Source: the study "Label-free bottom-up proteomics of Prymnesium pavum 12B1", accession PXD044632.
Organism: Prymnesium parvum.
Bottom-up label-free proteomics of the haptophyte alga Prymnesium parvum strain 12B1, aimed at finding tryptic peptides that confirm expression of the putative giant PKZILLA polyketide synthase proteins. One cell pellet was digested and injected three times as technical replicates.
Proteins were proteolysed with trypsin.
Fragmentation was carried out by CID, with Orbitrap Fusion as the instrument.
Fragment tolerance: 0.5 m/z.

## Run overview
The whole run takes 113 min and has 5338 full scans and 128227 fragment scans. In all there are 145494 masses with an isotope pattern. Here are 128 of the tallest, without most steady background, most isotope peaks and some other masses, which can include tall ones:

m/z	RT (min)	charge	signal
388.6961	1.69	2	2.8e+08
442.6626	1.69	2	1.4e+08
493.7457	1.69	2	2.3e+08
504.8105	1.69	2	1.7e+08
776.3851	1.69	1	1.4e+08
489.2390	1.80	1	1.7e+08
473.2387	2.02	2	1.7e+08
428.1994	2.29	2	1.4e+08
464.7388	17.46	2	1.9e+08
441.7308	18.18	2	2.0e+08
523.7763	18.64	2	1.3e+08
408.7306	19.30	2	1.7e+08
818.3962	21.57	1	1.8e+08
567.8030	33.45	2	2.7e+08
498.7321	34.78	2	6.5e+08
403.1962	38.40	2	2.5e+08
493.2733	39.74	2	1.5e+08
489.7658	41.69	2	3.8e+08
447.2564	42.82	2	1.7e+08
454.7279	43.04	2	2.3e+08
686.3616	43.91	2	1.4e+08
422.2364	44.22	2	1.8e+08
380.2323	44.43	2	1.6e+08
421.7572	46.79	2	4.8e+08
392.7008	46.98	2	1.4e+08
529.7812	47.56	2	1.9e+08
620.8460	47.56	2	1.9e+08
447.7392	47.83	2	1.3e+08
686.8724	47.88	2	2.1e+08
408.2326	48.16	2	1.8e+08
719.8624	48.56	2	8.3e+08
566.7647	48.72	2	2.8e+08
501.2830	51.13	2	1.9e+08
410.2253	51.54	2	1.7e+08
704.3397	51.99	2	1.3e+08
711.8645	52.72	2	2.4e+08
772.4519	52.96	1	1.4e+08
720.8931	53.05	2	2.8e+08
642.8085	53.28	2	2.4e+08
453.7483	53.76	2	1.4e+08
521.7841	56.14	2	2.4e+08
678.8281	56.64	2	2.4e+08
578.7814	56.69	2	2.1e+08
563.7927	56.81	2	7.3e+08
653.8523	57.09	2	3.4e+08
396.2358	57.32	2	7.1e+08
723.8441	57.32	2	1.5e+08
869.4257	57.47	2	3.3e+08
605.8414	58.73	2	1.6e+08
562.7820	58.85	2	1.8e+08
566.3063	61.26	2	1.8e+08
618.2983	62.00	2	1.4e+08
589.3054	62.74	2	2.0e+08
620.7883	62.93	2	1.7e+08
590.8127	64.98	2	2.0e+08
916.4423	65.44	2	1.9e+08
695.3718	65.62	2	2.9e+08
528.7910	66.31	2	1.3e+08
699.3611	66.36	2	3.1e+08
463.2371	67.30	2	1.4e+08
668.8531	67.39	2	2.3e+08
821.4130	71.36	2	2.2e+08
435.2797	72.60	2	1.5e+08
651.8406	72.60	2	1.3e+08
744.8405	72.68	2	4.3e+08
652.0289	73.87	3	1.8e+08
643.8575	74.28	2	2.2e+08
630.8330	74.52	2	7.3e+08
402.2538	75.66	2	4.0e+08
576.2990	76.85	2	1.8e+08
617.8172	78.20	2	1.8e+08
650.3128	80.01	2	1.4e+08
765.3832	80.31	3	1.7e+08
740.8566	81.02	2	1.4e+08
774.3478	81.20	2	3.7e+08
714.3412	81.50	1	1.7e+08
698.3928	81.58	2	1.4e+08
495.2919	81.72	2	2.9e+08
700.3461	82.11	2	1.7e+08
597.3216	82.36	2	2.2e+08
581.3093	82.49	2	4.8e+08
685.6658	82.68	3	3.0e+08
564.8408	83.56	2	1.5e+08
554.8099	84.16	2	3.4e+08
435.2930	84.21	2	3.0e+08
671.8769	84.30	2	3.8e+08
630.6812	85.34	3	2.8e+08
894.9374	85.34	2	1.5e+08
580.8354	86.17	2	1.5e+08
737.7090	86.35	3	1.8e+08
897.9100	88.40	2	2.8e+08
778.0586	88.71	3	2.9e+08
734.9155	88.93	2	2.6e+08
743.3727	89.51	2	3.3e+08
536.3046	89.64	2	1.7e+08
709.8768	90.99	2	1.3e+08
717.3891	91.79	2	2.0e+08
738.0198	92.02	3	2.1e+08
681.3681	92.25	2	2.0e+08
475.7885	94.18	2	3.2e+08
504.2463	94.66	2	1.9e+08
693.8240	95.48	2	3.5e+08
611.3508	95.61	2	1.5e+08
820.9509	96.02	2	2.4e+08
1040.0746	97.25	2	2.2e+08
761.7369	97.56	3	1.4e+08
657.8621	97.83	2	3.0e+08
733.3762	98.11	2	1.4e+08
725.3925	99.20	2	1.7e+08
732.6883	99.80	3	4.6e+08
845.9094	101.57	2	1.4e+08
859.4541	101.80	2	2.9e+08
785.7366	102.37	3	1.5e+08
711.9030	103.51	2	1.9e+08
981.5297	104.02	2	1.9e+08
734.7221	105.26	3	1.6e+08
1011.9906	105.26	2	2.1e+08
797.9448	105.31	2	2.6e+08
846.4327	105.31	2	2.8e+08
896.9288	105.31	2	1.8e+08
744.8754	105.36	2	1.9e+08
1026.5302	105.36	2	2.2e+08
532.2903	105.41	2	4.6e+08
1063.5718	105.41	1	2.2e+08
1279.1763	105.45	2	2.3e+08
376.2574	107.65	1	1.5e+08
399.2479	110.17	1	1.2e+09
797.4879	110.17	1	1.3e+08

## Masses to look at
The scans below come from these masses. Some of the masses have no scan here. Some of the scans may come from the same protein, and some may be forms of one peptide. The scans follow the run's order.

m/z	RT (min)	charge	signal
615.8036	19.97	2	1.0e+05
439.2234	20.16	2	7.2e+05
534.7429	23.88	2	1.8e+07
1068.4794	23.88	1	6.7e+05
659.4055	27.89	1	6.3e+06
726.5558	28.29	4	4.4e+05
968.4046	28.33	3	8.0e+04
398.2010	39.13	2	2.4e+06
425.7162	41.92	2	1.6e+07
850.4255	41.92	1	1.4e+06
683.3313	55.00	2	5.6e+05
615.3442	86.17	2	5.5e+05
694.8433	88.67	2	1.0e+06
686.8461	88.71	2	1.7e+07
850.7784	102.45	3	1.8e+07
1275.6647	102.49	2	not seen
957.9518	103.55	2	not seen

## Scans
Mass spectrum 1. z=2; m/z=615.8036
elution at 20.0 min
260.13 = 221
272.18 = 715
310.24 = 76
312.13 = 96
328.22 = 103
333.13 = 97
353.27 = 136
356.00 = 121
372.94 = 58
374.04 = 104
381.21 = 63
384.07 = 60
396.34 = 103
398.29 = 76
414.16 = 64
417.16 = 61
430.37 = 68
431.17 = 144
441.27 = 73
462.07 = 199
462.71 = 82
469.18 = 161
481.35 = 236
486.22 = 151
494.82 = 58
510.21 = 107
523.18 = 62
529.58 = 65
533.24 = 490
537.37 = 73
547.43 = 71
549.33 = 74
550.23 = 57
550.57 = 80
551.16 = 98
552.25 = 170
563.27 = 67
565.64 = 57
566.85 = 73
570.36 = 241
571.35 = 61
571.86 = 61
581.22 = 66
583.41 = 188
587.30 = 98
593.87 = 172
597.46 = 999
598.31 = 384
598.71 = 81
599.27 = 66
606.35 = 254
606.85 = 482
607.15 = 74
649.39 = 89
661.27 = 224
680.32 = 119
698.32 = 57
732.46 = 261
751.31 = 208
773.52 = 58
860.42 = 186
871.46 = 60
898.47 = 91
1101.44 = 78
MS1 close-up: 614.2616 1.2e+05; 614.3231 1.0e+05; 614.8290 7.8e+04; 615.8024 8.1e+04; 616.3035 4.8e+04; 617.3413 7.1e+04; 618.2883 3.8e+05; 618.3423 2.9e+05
Shortlist:
* ELQQAQAESAR, probability 0.99
Annotation:
333.13	y(3)
462.07	y(4)
533.24	y(5)
661.27	y(6)
732.46	y(7)
860.42	y(8)
494.82	y(9)++
1101.44	y(10)
570.36	b(5)
698.32	b(6)
898.47	b(8)
353.27	b(3)-H2O
481.35	b(4)-H2O
552.25	b(5)-H2O
680.32	b(6)-H2O
751.31	b(7)-H2O
606.85	precursor-H2O++
571.35	b(5) isotope

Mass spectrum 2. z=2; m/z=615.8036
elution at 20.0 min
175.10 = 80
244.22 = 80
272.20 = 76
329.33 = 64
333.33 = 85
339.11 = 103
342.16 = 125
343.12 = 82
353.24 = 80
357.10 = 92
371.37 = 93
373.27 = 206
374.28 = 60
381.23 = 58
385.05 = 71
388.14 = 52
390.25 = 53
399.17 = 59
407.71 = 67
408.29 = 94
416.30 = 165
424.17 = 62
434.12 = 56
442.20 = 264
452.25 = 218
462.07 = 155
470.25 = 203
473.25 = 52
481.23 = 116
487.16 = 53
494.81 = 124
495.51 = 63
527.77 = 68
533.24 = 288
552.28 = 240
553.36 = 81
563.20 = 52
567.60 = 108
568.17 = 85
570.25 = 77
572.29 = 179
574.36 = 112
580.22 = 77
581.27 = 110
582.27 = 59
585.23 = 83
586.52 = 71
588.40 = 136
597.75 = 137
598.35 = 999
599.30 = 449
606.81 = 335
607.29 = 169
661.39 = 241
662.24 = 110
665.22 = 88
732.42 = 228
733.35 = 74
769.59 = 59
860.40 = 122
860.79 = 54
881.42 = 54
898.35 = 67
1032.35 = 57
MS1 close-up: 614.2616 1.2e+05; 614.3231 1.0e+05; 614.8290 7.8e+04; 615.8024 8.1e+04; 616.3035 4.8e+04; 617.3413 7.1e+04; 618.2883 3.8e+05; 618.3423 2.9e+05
Same precursor as scan 1 and at about the same time. The peaks in common include that scan's b(8), y(3), y(4), y(5), y(6), y(7), y(8) and y(9)++.
Shortlist:
* ELQQAQAESAR, probability 0.99
Annotation:
175.10	y(1)
333.33	y(3)
462.07	y(4)
533.24	y(5)
661.39	y(6)
732.42	y(7)
860.40	y(8)
494.81	y(9)++
371.37	b(3)
570.25	b(5)
898.35	b(8)
353.24	b(3)-H2O
481.23	b(4)-H2O
552.28	b(5)-H2O
881.42	b(8)-NH3
606.81	precursor-H2O++
553.36	b(5)-H2O isotope
662.24	y(6) isotope
733.35	y(7) isotope

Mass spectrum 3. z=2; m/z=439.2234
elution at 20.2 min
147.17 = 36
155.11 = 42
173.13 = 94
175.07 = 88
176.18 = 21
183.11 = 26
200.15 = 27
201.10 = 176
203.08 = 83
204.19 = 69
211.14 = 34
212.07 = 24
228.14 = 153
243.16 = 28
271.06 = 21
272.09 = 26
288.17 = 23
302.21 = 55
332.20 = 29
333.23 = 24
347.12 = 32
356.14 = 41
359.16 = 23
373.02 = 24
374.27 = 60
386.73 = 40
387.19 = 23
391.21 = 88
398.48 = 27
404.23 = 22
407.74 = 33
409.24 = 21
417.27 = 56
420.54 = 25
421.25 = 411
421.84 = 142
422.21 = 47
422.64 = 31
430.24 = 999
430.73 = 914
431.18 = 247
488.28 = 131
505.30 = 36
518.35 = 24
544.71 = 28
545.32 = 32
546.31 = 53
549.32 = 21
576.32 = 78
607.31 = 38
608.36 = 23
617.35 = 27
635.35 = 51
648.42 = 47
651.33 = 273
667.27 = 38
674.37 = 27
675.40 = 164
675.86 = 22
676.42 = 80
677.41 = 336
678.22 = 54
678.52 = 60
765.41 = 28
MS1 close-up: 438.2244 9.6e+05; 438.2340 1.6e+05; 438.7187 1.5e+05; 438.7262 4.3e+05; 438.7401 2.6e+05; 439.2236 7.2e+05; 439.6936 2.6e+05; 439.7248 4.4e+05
Shortlist:
* AETAMAVGK, probability 0.99
Annotation:
147.17	y(1)
204.19	y(2)
374.27	y(4)
505.30	y(5)
576.32	y(6)
677.41	y(7)
201.10	b(2)
302.21	b(3)
674.37	b(7)
488.28	y(5)-NH3
183.11	b(2)-H2O
173.13	a(2)
430.24	precursor-H2O++
678.22	y(7) isotope

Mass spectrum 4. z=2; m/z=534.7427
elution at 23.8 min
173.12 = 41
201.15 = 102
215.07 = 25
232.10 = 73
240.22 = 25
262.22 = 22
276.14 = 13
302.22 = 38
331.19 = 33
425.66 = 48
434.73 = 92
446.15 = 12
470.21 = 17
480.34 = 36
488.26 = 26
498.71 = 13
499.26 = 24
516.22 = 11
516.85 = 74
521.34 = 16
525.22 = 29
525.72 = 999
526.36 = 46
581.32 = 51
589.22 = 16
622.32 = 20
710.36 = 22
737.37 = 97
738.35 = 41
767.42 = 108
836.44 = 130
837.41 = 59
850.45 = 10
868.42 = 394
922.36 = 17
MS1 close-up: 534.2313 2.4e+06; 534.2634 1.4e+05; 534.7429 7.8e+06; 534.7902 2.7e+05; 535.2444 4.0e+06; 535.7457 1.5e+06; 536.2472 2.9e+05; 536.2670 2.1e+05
Shortlist:
* AETGETGFEK, probability 0.99
Annotation:
276.14	y(2)
480.34	y(4)
581.32	y(5)
710.36	y(6)
767.42	y(7)
868.42	y(8)
434.73	y(8)++
499.26	y(9)++
201.15	b(2)
302.22	b(3)
488.26	b(5)
589.22	b(6)
922.36	b(9)
850.45	y(8)-H2O
470.21	b(5)-H2O
173.12	a(2)
331.19	a(4)
525.72	precursor-H2O++

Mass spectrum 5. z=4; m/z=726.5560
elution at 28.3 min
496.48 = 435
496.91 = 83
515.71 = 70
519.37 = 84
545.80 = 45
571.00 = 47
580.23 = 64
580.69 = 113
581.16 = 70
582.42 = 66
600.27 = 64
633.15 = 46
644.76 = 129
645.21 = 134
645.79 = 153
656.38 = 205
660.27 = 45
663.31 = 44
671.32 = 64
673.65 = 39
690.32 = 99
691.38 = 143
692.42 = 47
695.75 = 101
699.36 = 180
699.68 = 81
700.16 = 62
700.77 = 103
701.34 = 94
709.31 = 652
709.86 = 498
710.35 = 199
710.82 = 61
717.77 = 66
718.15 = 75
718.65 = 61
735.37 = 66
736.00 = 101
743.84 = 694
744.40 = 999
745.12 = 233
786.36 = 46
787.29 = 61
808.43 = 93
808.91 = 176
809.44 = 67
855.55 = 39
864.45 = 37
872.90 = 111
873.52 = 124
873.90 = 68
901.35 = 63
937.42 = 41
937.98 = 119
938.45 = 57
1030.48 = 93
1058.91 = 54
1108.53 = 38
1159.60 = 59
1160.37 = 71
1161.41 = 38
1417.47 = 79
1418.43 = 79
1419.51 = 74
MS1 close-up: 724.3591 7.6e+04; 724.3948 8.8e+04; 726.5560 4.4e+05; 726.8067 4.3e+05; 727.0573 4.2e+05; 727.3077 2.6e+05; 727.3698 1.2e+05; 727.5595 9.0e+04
Shortlist:
* RGEQEADDEEEEPANDDKGVGNGESAR, probability 0.99
Annotation:
519.37	y(5)
633.15	y(6)
690.32	y(7)
695.75	y(14)++
743.84	y(15)++
496.48	y(15)+++
808.43	y(16)++
872.90	y(17)++
937.42	y(18)++
745.12	y(21)+++
600.27	b(5)
671.32	b(6)
786.36	b(7)
901.35	b(8)
1030.48	b(9)
515.71	b(9)++
1159.60	b(10)
580.69	b(10)++
645.21	b(11)++
1417.47	b(12)
709.31	b(12)++
1418.43	b(12) isotope

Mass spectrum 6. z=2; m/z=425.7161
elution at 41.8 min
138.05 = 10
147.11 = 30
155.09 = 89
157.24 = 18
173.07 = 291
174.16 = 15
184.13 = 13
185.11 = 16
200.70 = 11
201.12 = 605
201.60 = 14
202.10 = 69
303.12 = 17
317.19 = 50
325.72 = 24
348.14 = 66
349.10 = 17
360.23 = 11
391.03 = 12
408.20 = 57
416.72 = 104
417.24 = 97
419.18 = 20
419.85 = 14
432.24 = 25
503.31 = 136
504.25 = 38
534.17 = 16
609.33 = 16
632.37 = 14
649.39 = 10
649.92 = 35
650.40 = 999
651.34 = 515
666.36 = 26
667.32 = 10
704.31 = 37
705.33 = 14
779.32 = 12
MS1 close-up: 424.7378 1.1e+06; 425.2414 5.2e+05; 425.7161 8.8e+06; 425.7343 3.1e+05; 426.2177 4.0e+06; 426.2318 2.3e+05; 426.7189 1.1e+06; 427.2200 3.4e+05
Shortlist:
* AEFADGIK, probability 0.99
Annotation:
147.11	y(1)
317.19	y(3)
432.24	y(4)
503.31	y(5)
650.40	y(6)
325.72	y(6)++
201.12	b(2)
348.14	b(3)
704.31	b(7)
173.07	a(2)
416.72	precursor-H2O++
504.25	y(5) isotope
651.34	y(6) isotope
705.33	b(7) isotope

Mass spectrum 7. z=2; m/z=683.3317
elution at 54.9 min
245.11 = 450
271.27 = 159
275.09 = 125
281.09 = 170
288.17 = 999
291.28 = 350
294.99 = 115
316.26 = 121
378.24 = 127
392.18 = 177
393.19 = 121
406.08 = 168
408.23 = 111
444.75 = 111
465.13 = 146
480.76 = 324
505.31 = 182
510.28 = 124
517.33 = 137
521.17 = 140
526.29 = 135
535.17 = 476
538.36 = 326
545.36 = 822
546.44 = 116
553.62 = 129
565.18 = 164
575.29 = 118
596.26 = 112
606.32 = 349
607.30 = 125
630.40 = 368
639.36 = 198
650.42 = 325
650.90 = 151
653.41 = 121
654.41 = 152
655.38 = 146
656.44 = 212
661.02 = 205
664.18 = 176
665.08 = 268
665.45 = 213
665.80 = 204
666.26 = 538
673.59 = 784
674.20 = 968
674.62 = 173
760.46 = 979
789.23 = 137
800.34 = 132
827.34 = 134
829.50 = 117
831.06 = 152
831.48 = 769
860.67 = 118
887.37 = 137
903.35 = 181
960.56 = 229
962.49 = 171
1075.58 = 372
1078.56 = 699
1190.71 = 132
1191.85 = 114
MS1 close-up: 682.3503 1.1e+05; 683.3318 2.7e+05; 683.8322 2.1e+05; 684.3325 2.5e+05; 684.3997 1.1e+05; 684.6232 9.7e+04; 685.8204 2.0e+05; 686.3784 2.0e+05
Shortlist:
* (fo)-YVDEASKQEIR, probability 0.85
* anything else, probability 0.15
Annotation:
288.17	y(2)
545.36	y(4)
760.46	y(6)
831.48	y(7)
960.56	y(8)
480.76	y(8)++
1075.58	y(9)
538.36	y(9)++
291.28	b(2)
406.08	b(3)
535.17	b(4)
606.32	b(5)
1078.56	b(9)
271.27	y(2)-NH3
656.44	y(5)-NH3
517.33	b(4)-H2O
378.24	a(3)
674.20	precursor-H2O++
546.44	y(4) isotope
607.30	b(5) isotope

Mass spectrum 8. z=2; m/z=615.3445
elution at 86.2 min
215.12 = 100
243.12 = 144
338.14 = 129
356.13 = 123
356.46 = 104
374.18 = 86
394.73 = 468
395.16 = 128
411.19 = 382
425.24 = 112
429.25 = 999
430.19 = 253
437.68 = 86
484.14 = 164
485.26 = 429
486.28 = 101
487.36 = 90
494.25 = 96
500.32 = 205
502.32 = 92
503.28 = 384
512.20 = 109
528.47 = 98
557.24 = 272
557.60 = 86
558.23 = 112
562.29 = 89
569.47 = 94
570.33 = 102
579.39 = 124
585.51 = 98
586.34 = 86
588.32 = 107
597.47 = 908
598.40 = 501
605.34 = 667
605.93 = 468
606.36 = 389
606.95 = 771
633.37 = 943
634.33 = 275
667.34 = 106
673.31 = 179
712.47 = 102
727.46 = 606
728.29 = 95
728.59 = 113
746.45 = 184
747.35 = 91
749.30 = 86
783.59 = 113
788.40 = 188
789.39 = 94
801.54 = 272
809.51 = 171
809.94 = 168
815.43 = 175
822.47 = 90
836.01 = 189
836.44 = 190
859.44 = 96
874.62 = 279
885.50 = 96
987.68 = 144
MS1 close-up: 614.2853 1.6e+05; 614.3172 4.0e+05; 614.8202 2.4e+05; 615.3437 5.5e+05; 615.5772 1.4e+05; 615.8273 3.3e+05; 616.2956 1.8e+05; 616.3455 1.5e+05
Shortlist:
* EILFLGGAPGAGK, probability 0.99
Annotation:
429.25	y(5)
500.32	y(6)
557.24	y(7)
727.46	y(9)
874.62	y(10)
987.68	y(11)
243.12	b(2)
356.13	b(3)
503.28	b(4)
673.31	b(6)
801.54	b(8)
411.19	y(5)-H2O
338.14	b(3)-H2O
485.26	b(4)-H2O
712.47	b(7)-H2O
215.12	a(2)
588.32	a(5)
430.19	y(5) isotope
486.28	b(4)-H2O isotope
728.29	y(9) isotope

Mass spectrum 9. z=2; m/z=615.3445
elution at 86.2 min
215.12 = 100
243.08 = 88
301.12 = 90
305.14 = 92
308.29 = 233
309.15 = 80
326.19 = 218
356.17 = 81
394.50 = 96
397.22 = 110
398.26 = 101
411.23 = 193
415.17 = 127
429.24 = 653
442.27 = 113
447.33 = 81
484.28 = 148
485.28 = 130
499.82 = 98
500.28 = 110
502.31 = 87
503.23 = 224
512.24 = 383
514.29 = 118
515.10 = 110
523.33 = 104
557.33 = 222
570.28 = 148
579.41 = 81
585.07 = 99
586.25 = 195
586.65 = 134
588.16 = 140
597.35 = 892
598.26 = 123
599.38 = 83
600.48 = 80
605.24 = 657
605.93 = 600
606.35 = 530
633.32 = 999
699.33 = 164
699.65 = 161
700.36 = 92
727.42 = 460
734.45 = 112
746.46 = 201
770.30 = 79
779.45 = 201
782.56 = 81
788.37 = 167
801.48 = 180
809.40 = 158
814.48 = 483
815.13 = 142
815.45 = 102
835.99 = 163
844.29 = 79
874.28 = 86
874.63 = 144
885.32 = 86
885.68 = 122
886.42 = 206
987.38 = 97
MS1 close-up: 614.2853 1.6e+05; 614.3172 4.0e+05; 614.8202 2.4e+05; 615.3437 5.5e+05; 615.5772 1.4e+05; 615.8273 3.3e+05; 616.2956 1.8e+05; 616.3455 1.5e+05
Same precursor as scan 8 and at about the same time. Shared peaks include that scan's b(3), b(4), b(8), y(5), y(6), y(7), y(9) and y(10).
Shortlist:
* EILFLGGAPGAGK, probability 0.99
Annotation:
429.24	y(5)
500.28	y(6)
557.33	y(7)
727.42	y(9)
874.63	y(10)
243.08	b(2)
356.17	b(3)
503.23	b(4)
801.48	b(8)
411.23	y(5)-H2O
597.35	y(8)-NH3
215.12	a(2)
605.93	precursor-H2O++
598.26	y(8)-NH3 isotope

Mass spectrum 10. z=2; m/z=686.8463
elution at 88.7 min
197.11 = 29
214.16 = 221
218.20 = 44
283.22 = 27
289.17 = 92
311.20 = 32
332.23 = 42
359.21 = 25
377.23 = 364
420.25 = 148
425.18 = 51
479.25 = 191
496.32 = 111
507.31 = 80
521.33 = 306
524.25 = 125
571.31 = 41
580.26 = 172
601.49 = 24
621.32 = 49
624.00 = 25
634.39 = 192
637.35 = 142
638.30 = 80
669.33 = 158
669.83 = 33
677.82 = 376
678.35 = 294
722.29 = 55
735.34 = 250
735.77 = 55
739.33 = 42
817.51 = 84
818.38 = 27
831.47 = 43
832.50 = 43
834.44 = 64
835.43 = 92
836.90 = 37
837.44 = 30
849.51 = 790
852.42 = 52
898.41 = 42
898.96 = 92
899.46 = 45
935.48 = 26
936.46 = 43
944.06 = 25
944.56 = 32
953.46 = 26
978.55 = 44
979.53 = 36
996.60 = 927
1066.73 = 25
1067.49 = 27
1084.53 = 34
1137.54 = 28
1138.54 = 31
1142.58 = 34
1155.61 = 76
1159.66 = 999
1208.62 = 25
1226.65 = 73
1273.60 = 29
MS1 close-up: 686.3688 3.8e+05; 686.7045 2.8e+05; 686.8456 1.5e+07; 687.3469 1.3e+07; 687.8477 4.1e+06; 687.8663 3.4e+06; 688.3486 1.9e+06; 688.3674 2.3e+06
Shortlist:
* VNYFNTLTMAAK, probability 0.99
Annotation:
218.20	y(2)
289.17	y(3)
420.25	y(4)
521.33	y(5)
634.39	y(6)
735.34	y(7)
849.51	y(8)
996.60	y(9)
1159.66	y(10)
580.26	y(10)++
1273.60	y(11)
637.35	y(11)++
214.16	b(2)
377.23	b(3)
524.25	b(4)
638.30	b(5)
739.33	b(6)
852.42	b(7)
953.46	b(8)
1084.53	b(9)
1155.61	b(10)
1226.65	b(11)
831.47	y(8)-H2O
832.50	y(8)-NH3
978.55	y(9)-H2O
1142.58	y(10)-NH3
197.11	b(2)-NH3
359.21	b(3)-H2O
507.31	b(4)-NH3
621.32	b(5)-NH3
722.29	b(6)-NH3
834.44	b(7)-H2O
835.43	b(7)-NH3
935.48	b(8)-H2O
936.46	b(8)-NH3
1067.49	b(9)-NH3
1137.54	b(10)-H2O
1138.54	b(10)-NH3
1208.62	b(11)-H2O
496.32	a(4)
677.82	precursor-H2O++

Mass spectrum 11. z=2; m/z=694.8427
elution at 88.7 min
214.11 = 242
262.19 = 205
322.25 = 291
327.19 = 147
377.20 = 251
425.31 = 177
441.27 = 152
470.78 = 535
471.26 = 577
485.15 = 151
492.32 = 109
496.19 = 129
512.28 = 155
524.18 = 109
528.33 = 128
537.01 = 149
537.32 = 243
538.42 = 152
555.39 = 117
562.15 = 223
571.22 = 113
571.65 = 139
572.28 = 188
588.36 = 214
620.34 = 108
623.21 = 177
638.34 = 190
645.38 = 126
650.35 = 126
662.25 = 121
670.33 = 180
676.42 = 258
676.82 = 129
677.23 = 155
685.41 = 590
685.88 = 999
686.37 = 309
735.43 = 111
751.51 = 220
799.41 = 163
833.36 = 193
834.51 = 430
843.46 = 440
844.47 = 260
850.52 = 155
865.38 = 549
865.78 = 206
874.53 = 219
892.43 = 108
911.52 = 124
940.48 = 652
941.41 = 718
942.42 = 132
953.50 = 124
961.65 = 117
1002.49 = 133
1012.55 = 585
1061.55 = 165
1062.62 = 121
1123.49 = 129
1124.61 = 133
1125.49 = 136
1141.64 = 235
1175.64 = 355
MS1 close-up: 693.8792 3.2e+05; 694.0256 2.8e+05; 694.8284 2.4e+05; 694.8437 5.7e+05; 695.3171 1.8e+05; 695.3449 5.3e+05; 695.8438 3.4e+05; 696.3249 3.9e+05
Relative to scan 10, the neutral mass is about 15.99 Da heavier. The peaks in common include scan 10's b(2), b(3), b(4), b(5) and b(8). Moved by the same mass: that scan's y(5) to 537.32, y(6) to 650.35, y(7) to 751.51, y(8) to 865.38, y(9) to 1012.55.
Shortlist:
* VNYFNTLTM(ox)AAK, probability 0.99
Annotation:
537.32	y(5)
650.35	y(6)
751.51	y(7)
865.38	y(8)
1012.55	y(9)
1175.64	y(10)
588.36	y(10)++
645.38	y(11)++
214.11	b(2)
377.20	b(3)
524.18	b(4)
638.34	b(5)
953.50	b(8)
620.34	b(5)-H2O
834.51	b(7)-H2O
685.88	precursor-H2O++

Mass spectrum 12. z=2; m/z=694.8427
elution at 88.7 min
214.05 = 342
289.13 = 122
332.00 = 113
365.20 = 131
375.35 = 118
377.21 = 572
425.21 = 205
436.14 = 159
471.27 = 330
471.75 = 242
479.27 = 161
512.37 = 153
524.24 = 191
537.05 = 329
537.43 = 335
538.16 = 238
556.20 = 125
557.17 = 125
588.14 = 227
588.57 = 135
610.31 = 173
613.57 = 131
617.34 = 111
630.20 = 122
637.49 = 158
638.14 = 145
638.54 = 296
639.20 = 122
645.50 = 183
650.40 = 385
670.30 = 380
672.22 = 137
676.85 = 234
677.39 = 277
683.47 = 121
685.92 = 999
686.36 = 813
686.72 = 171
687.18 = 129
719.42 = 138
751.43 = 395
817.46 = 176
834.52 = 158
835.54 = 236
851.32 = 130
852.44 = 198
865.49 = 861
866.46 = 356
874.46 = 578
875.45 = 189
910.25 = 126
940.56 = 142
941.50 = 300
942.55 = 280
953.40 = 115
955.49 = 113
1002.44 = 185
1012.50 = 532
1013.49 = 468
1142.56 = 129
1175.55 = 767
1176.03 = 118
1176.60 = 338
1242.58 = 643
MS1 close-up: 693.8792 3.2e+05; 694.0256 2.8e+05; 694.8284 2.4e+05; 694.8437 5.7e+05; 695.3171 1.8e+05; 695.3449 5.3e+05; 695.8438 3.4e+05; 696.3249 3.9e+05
Same precursor as scan 11 and at about the same time. The peaks in common include that scan's y(5), y(6), y(7), y(8), y(9), y(10), y(10)++ and y(11)++.
Shortlist:
* VNYFNTLTM(ox)AAK, probability 0.99
Annotation:
289.13	y(3)
436.14	y(4)
537.43	y(5)
650.40	y(6)
751.43	y(7)
865.49	y(8)
1012.50	y(9)
1175.55	y(10)
588.57	y(10)++
645.50	y(11)++
214.05	b(2)
377.21	b(3)
524.24	b(4)
852.44	b(7)
953.40	b(8)
1242.58	b(11)
834.52	b(7)-H2O
610.31	a(5)
685.92	precursor-H2O++
866.46	y(8) isotope

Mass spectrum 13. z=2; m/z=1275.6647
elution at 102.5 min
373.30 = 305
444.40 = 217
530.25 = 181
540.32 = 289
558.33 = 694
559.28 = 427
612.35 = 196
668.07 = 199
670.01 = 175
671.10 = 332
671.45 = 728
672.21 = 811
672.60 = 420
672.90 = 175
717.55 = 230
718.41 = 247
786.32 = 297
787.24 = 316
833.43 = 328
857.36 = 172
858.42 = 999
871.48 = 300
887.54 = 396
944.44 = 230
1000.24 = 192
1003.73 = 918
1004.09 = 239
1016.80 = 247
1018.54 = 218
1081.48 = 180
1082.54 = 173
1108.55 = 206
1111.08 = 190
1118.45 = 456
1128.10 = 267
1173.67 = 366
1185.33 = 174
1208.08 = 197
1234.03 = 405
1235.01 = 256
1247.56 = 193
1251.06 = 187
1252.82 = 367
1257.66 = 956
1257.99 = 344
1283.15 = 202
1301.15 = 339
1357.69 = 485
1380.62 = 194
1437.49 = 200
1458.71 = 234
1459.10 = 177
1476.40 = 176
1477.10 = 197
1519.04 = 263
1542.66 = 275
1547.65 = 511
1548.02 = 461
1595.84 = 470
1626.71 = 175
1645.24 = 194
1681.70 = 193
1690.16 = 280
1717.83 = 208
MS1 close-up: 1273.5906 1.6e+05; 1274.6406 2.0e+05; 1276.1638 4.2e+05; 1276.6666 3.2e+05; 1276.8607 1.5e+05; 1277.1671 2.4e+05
Shortlist:
* GFGVPTLIAVHPENDPYGVGLAQAK, probability 0.90
Annotation:
530.25	y(5)
1003.73	y(10)
1118.45	y(11)
1458.71	y(14)
1595.84	y(15)
1173.67	y(23)++
1247.56	y(24)++
672.21	b(7)
1547.65	b(15)
1626.71	b(16)-H2O

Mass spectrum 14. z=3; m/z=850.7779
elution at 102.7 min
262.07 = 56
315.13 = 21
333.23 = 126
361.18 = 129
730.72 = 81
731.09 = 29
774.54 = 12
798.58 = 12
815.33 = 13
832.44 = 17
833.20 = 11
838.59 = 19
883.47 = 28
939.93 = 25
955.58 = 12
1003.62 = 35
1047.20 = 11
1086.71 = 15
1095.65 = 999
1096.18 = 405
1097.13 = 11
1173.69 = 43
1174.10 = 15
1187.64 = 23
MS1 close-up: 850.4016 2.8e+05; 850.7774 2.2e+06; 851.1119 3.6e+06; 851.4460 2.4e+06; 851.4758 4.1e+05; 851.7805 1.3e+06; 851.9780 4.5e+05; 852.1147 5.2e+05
Shortlist:
* GFGVPTLIAVHPENDPYGVGLAQAK, probability 0.90
Annotation:
1003.62	y(10)
883.47	y(17)++
939.93	y(18)++
1095.65	y(21)++
730.72	y(21)+++
1173.69	y(23)++
262.07	b(3)
361.18	b(4)
955.58	b(10)
333.23	a(4)

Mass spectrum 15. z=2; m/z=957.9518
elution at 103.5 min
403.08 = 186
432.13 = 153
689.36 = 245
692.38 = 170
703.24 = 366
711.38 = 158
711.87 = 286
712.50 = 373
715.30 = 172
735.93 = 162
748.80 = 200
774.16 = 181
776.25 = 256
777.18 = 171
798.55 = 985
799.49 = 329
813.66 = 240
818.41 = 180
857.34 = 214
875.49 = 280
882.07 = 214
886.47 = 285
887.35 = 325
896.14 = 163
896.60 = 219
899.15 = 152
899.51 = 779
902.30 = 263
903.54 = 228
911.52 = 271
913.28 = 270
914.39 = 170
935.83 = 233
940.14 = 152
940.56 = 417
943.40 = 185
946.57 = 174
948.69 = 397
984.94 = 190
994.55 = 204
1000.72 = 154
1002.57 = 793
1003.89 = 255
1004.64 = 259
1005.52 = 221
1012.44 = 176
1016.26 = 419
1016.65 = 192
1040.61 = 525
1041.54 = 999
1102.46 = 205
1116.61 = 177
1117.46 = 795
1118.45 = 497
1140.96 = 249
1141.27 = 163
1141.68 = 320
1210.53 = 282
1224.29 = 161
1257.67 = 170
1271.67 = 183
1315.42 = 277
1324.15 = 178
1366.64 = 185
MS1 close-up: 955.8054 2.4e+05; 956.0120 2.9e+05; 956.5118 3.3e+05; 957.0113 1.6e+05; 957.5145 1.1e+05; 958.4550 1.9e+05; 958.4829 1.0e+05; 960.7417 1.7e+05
Shortlist:
* (ac)-MEEAEAAELTPQAVVER, probability 0.90
Annotation:
798.55	y(7)
899.51	y(8)
1012.44	y(9)
1141.68	y(10)
432.13	b(3)
703.24	b(6)
774.16	b(7)
1117.46	b(10)
994.55	y(9)-H2O
948.69	precursor-H2O++
799.49	y(7) isotope
1118.45	b(10) isotope

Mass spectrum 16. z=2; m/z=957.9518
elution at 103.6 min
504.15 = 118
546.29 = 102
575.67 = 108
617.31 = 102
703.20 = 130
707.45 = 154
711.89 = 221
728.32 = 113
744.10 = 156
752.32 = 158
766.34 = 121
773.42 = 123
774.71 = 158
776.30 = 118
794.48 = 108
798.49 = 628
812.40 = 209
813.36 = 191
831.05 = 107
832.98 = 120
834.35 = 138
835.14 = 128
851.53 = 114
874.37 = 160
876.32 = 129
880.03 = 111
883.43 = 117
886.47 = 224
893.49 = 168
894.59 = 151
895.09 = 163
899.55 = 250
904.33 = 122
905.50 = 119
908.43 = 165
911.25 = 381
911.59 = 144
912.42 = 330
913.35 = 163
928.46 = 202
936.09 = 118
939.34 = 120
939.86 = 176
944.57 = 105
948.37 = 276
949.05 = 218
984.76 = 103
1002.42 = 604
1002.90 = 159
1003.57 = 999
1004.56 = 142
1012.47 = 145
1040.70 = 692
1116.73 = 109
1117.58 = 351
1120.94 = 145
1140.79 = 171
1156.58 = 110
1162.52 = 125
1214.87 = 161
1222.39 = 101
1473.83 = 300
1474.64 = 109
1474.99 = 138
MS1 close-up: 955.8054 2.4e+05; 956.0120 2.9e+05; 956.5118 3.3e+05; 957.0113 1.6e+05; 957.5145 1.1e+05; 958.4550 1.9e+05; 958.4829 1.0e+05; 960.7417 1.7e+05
The same precursor as scan 15 and at about the same time. Recurring here: scan 15's b(6), b(10), y(7), y(8) and y(9).
Shortlist:
* (ac)-MEEAEAAELTPQAVVER, probability 0.90
Annotation:
798.49	y(7)
899.55	y(8)
1012.47	y(9)
703.20	b(6)
1117.58	b(10)
949.05	precursor-H2O++

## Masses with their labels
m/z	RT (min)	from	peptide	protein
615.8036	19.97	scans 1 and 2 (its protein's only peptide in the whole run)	ELQQAQAESAR	TOG domain-containing protein (A0AB34JQS9) (rests on one peptide)
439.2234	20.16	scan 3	AETAMAVGK	Pinin/SDK/MemA protein domain-containing protein (A0AB34JIH7)
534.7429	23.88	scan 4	AETGETGFEK	Acetohydroxy-acid reductoisomerase (A0AB34I7U5)
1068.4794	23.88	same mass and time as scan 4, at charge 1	AETGETGFEK	Acetohydroxy-acid reductoisomerase (A0AB34I7U5)
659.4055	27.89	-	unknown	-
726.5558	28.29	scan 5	RGEQEADDEEEEPANDDKGVGNGESAR	Pinin/SDK/MemA protein domain-containing protein (A0AB34JIH7)
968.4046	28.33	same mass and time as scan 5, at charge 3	RGEQEADDEEEEPANDDKGVGNGESAR	Pinin/SDK/MemA protein domain-containing protein (A0AB34JIH7)
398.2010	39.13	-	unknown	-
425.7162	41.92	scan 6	AEFADGIK	Acetohydroxy-acid reductoisomerase (A0AB34I7U5)
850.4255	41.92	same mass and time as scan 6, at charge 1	AEFADGIK	Acetohydroxy-acid reductoisomerase (A0AB34I7U5)
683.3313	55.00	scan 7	(fo)-YVDEASKQEIR	40S ribosomal protein S16 (A0AB34J7Y0)
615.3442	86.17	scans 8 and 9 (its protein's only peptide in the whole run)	EILFLGGAPGAGK	EF-hand domain-containing protein (A0AB34JFV4) (rests on one peptide)
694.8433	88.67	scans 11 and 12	VNYFNTLTM(ox)AAK	Acetohydroxy-acid reductoisomerase (A0AB34I7U5)
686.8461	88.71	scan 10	VNYFNTLTMAAK	Acetohydroxy-acid reductoisomerase (A0AB34I7U5)
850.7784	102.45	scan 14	GFGVPTLIAVHPENDPYGVGLAQAK	Acetohydroxy-acid reductoisomerase (A0AB34I7U5)
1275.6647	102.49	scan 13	GFGVPTLIAVHPENDPYGVGLAQAK	Acetohydroxy-acid reductoisomerase (A0AB34I7U5)
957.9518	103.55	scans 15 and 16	(ac)-MEEAEAAELTPQAVVER	Pinin/SDK/MemA protein domain-containing protein (A0AB34JIH7)

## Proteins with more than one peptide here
- Scans 3, 5, 15 and 16: 3 peptides of Pinin/SDK/MemA protein domain-containing protein (AB1Y20_021376, A0AB34JIH7). These scans cover residues 1-17, 56-64 and 87-113 of its 434 residues.
- Scans 4, 6, 10, 11, 12, 13 and 14: 4 peptides of Acetohydroxy-acid reductoisomerase (AB1Y20_017061, A0AB34I7U5). These scans cover residues 4-15, 28-35, 170-194 and 334-343 of its 496 residues.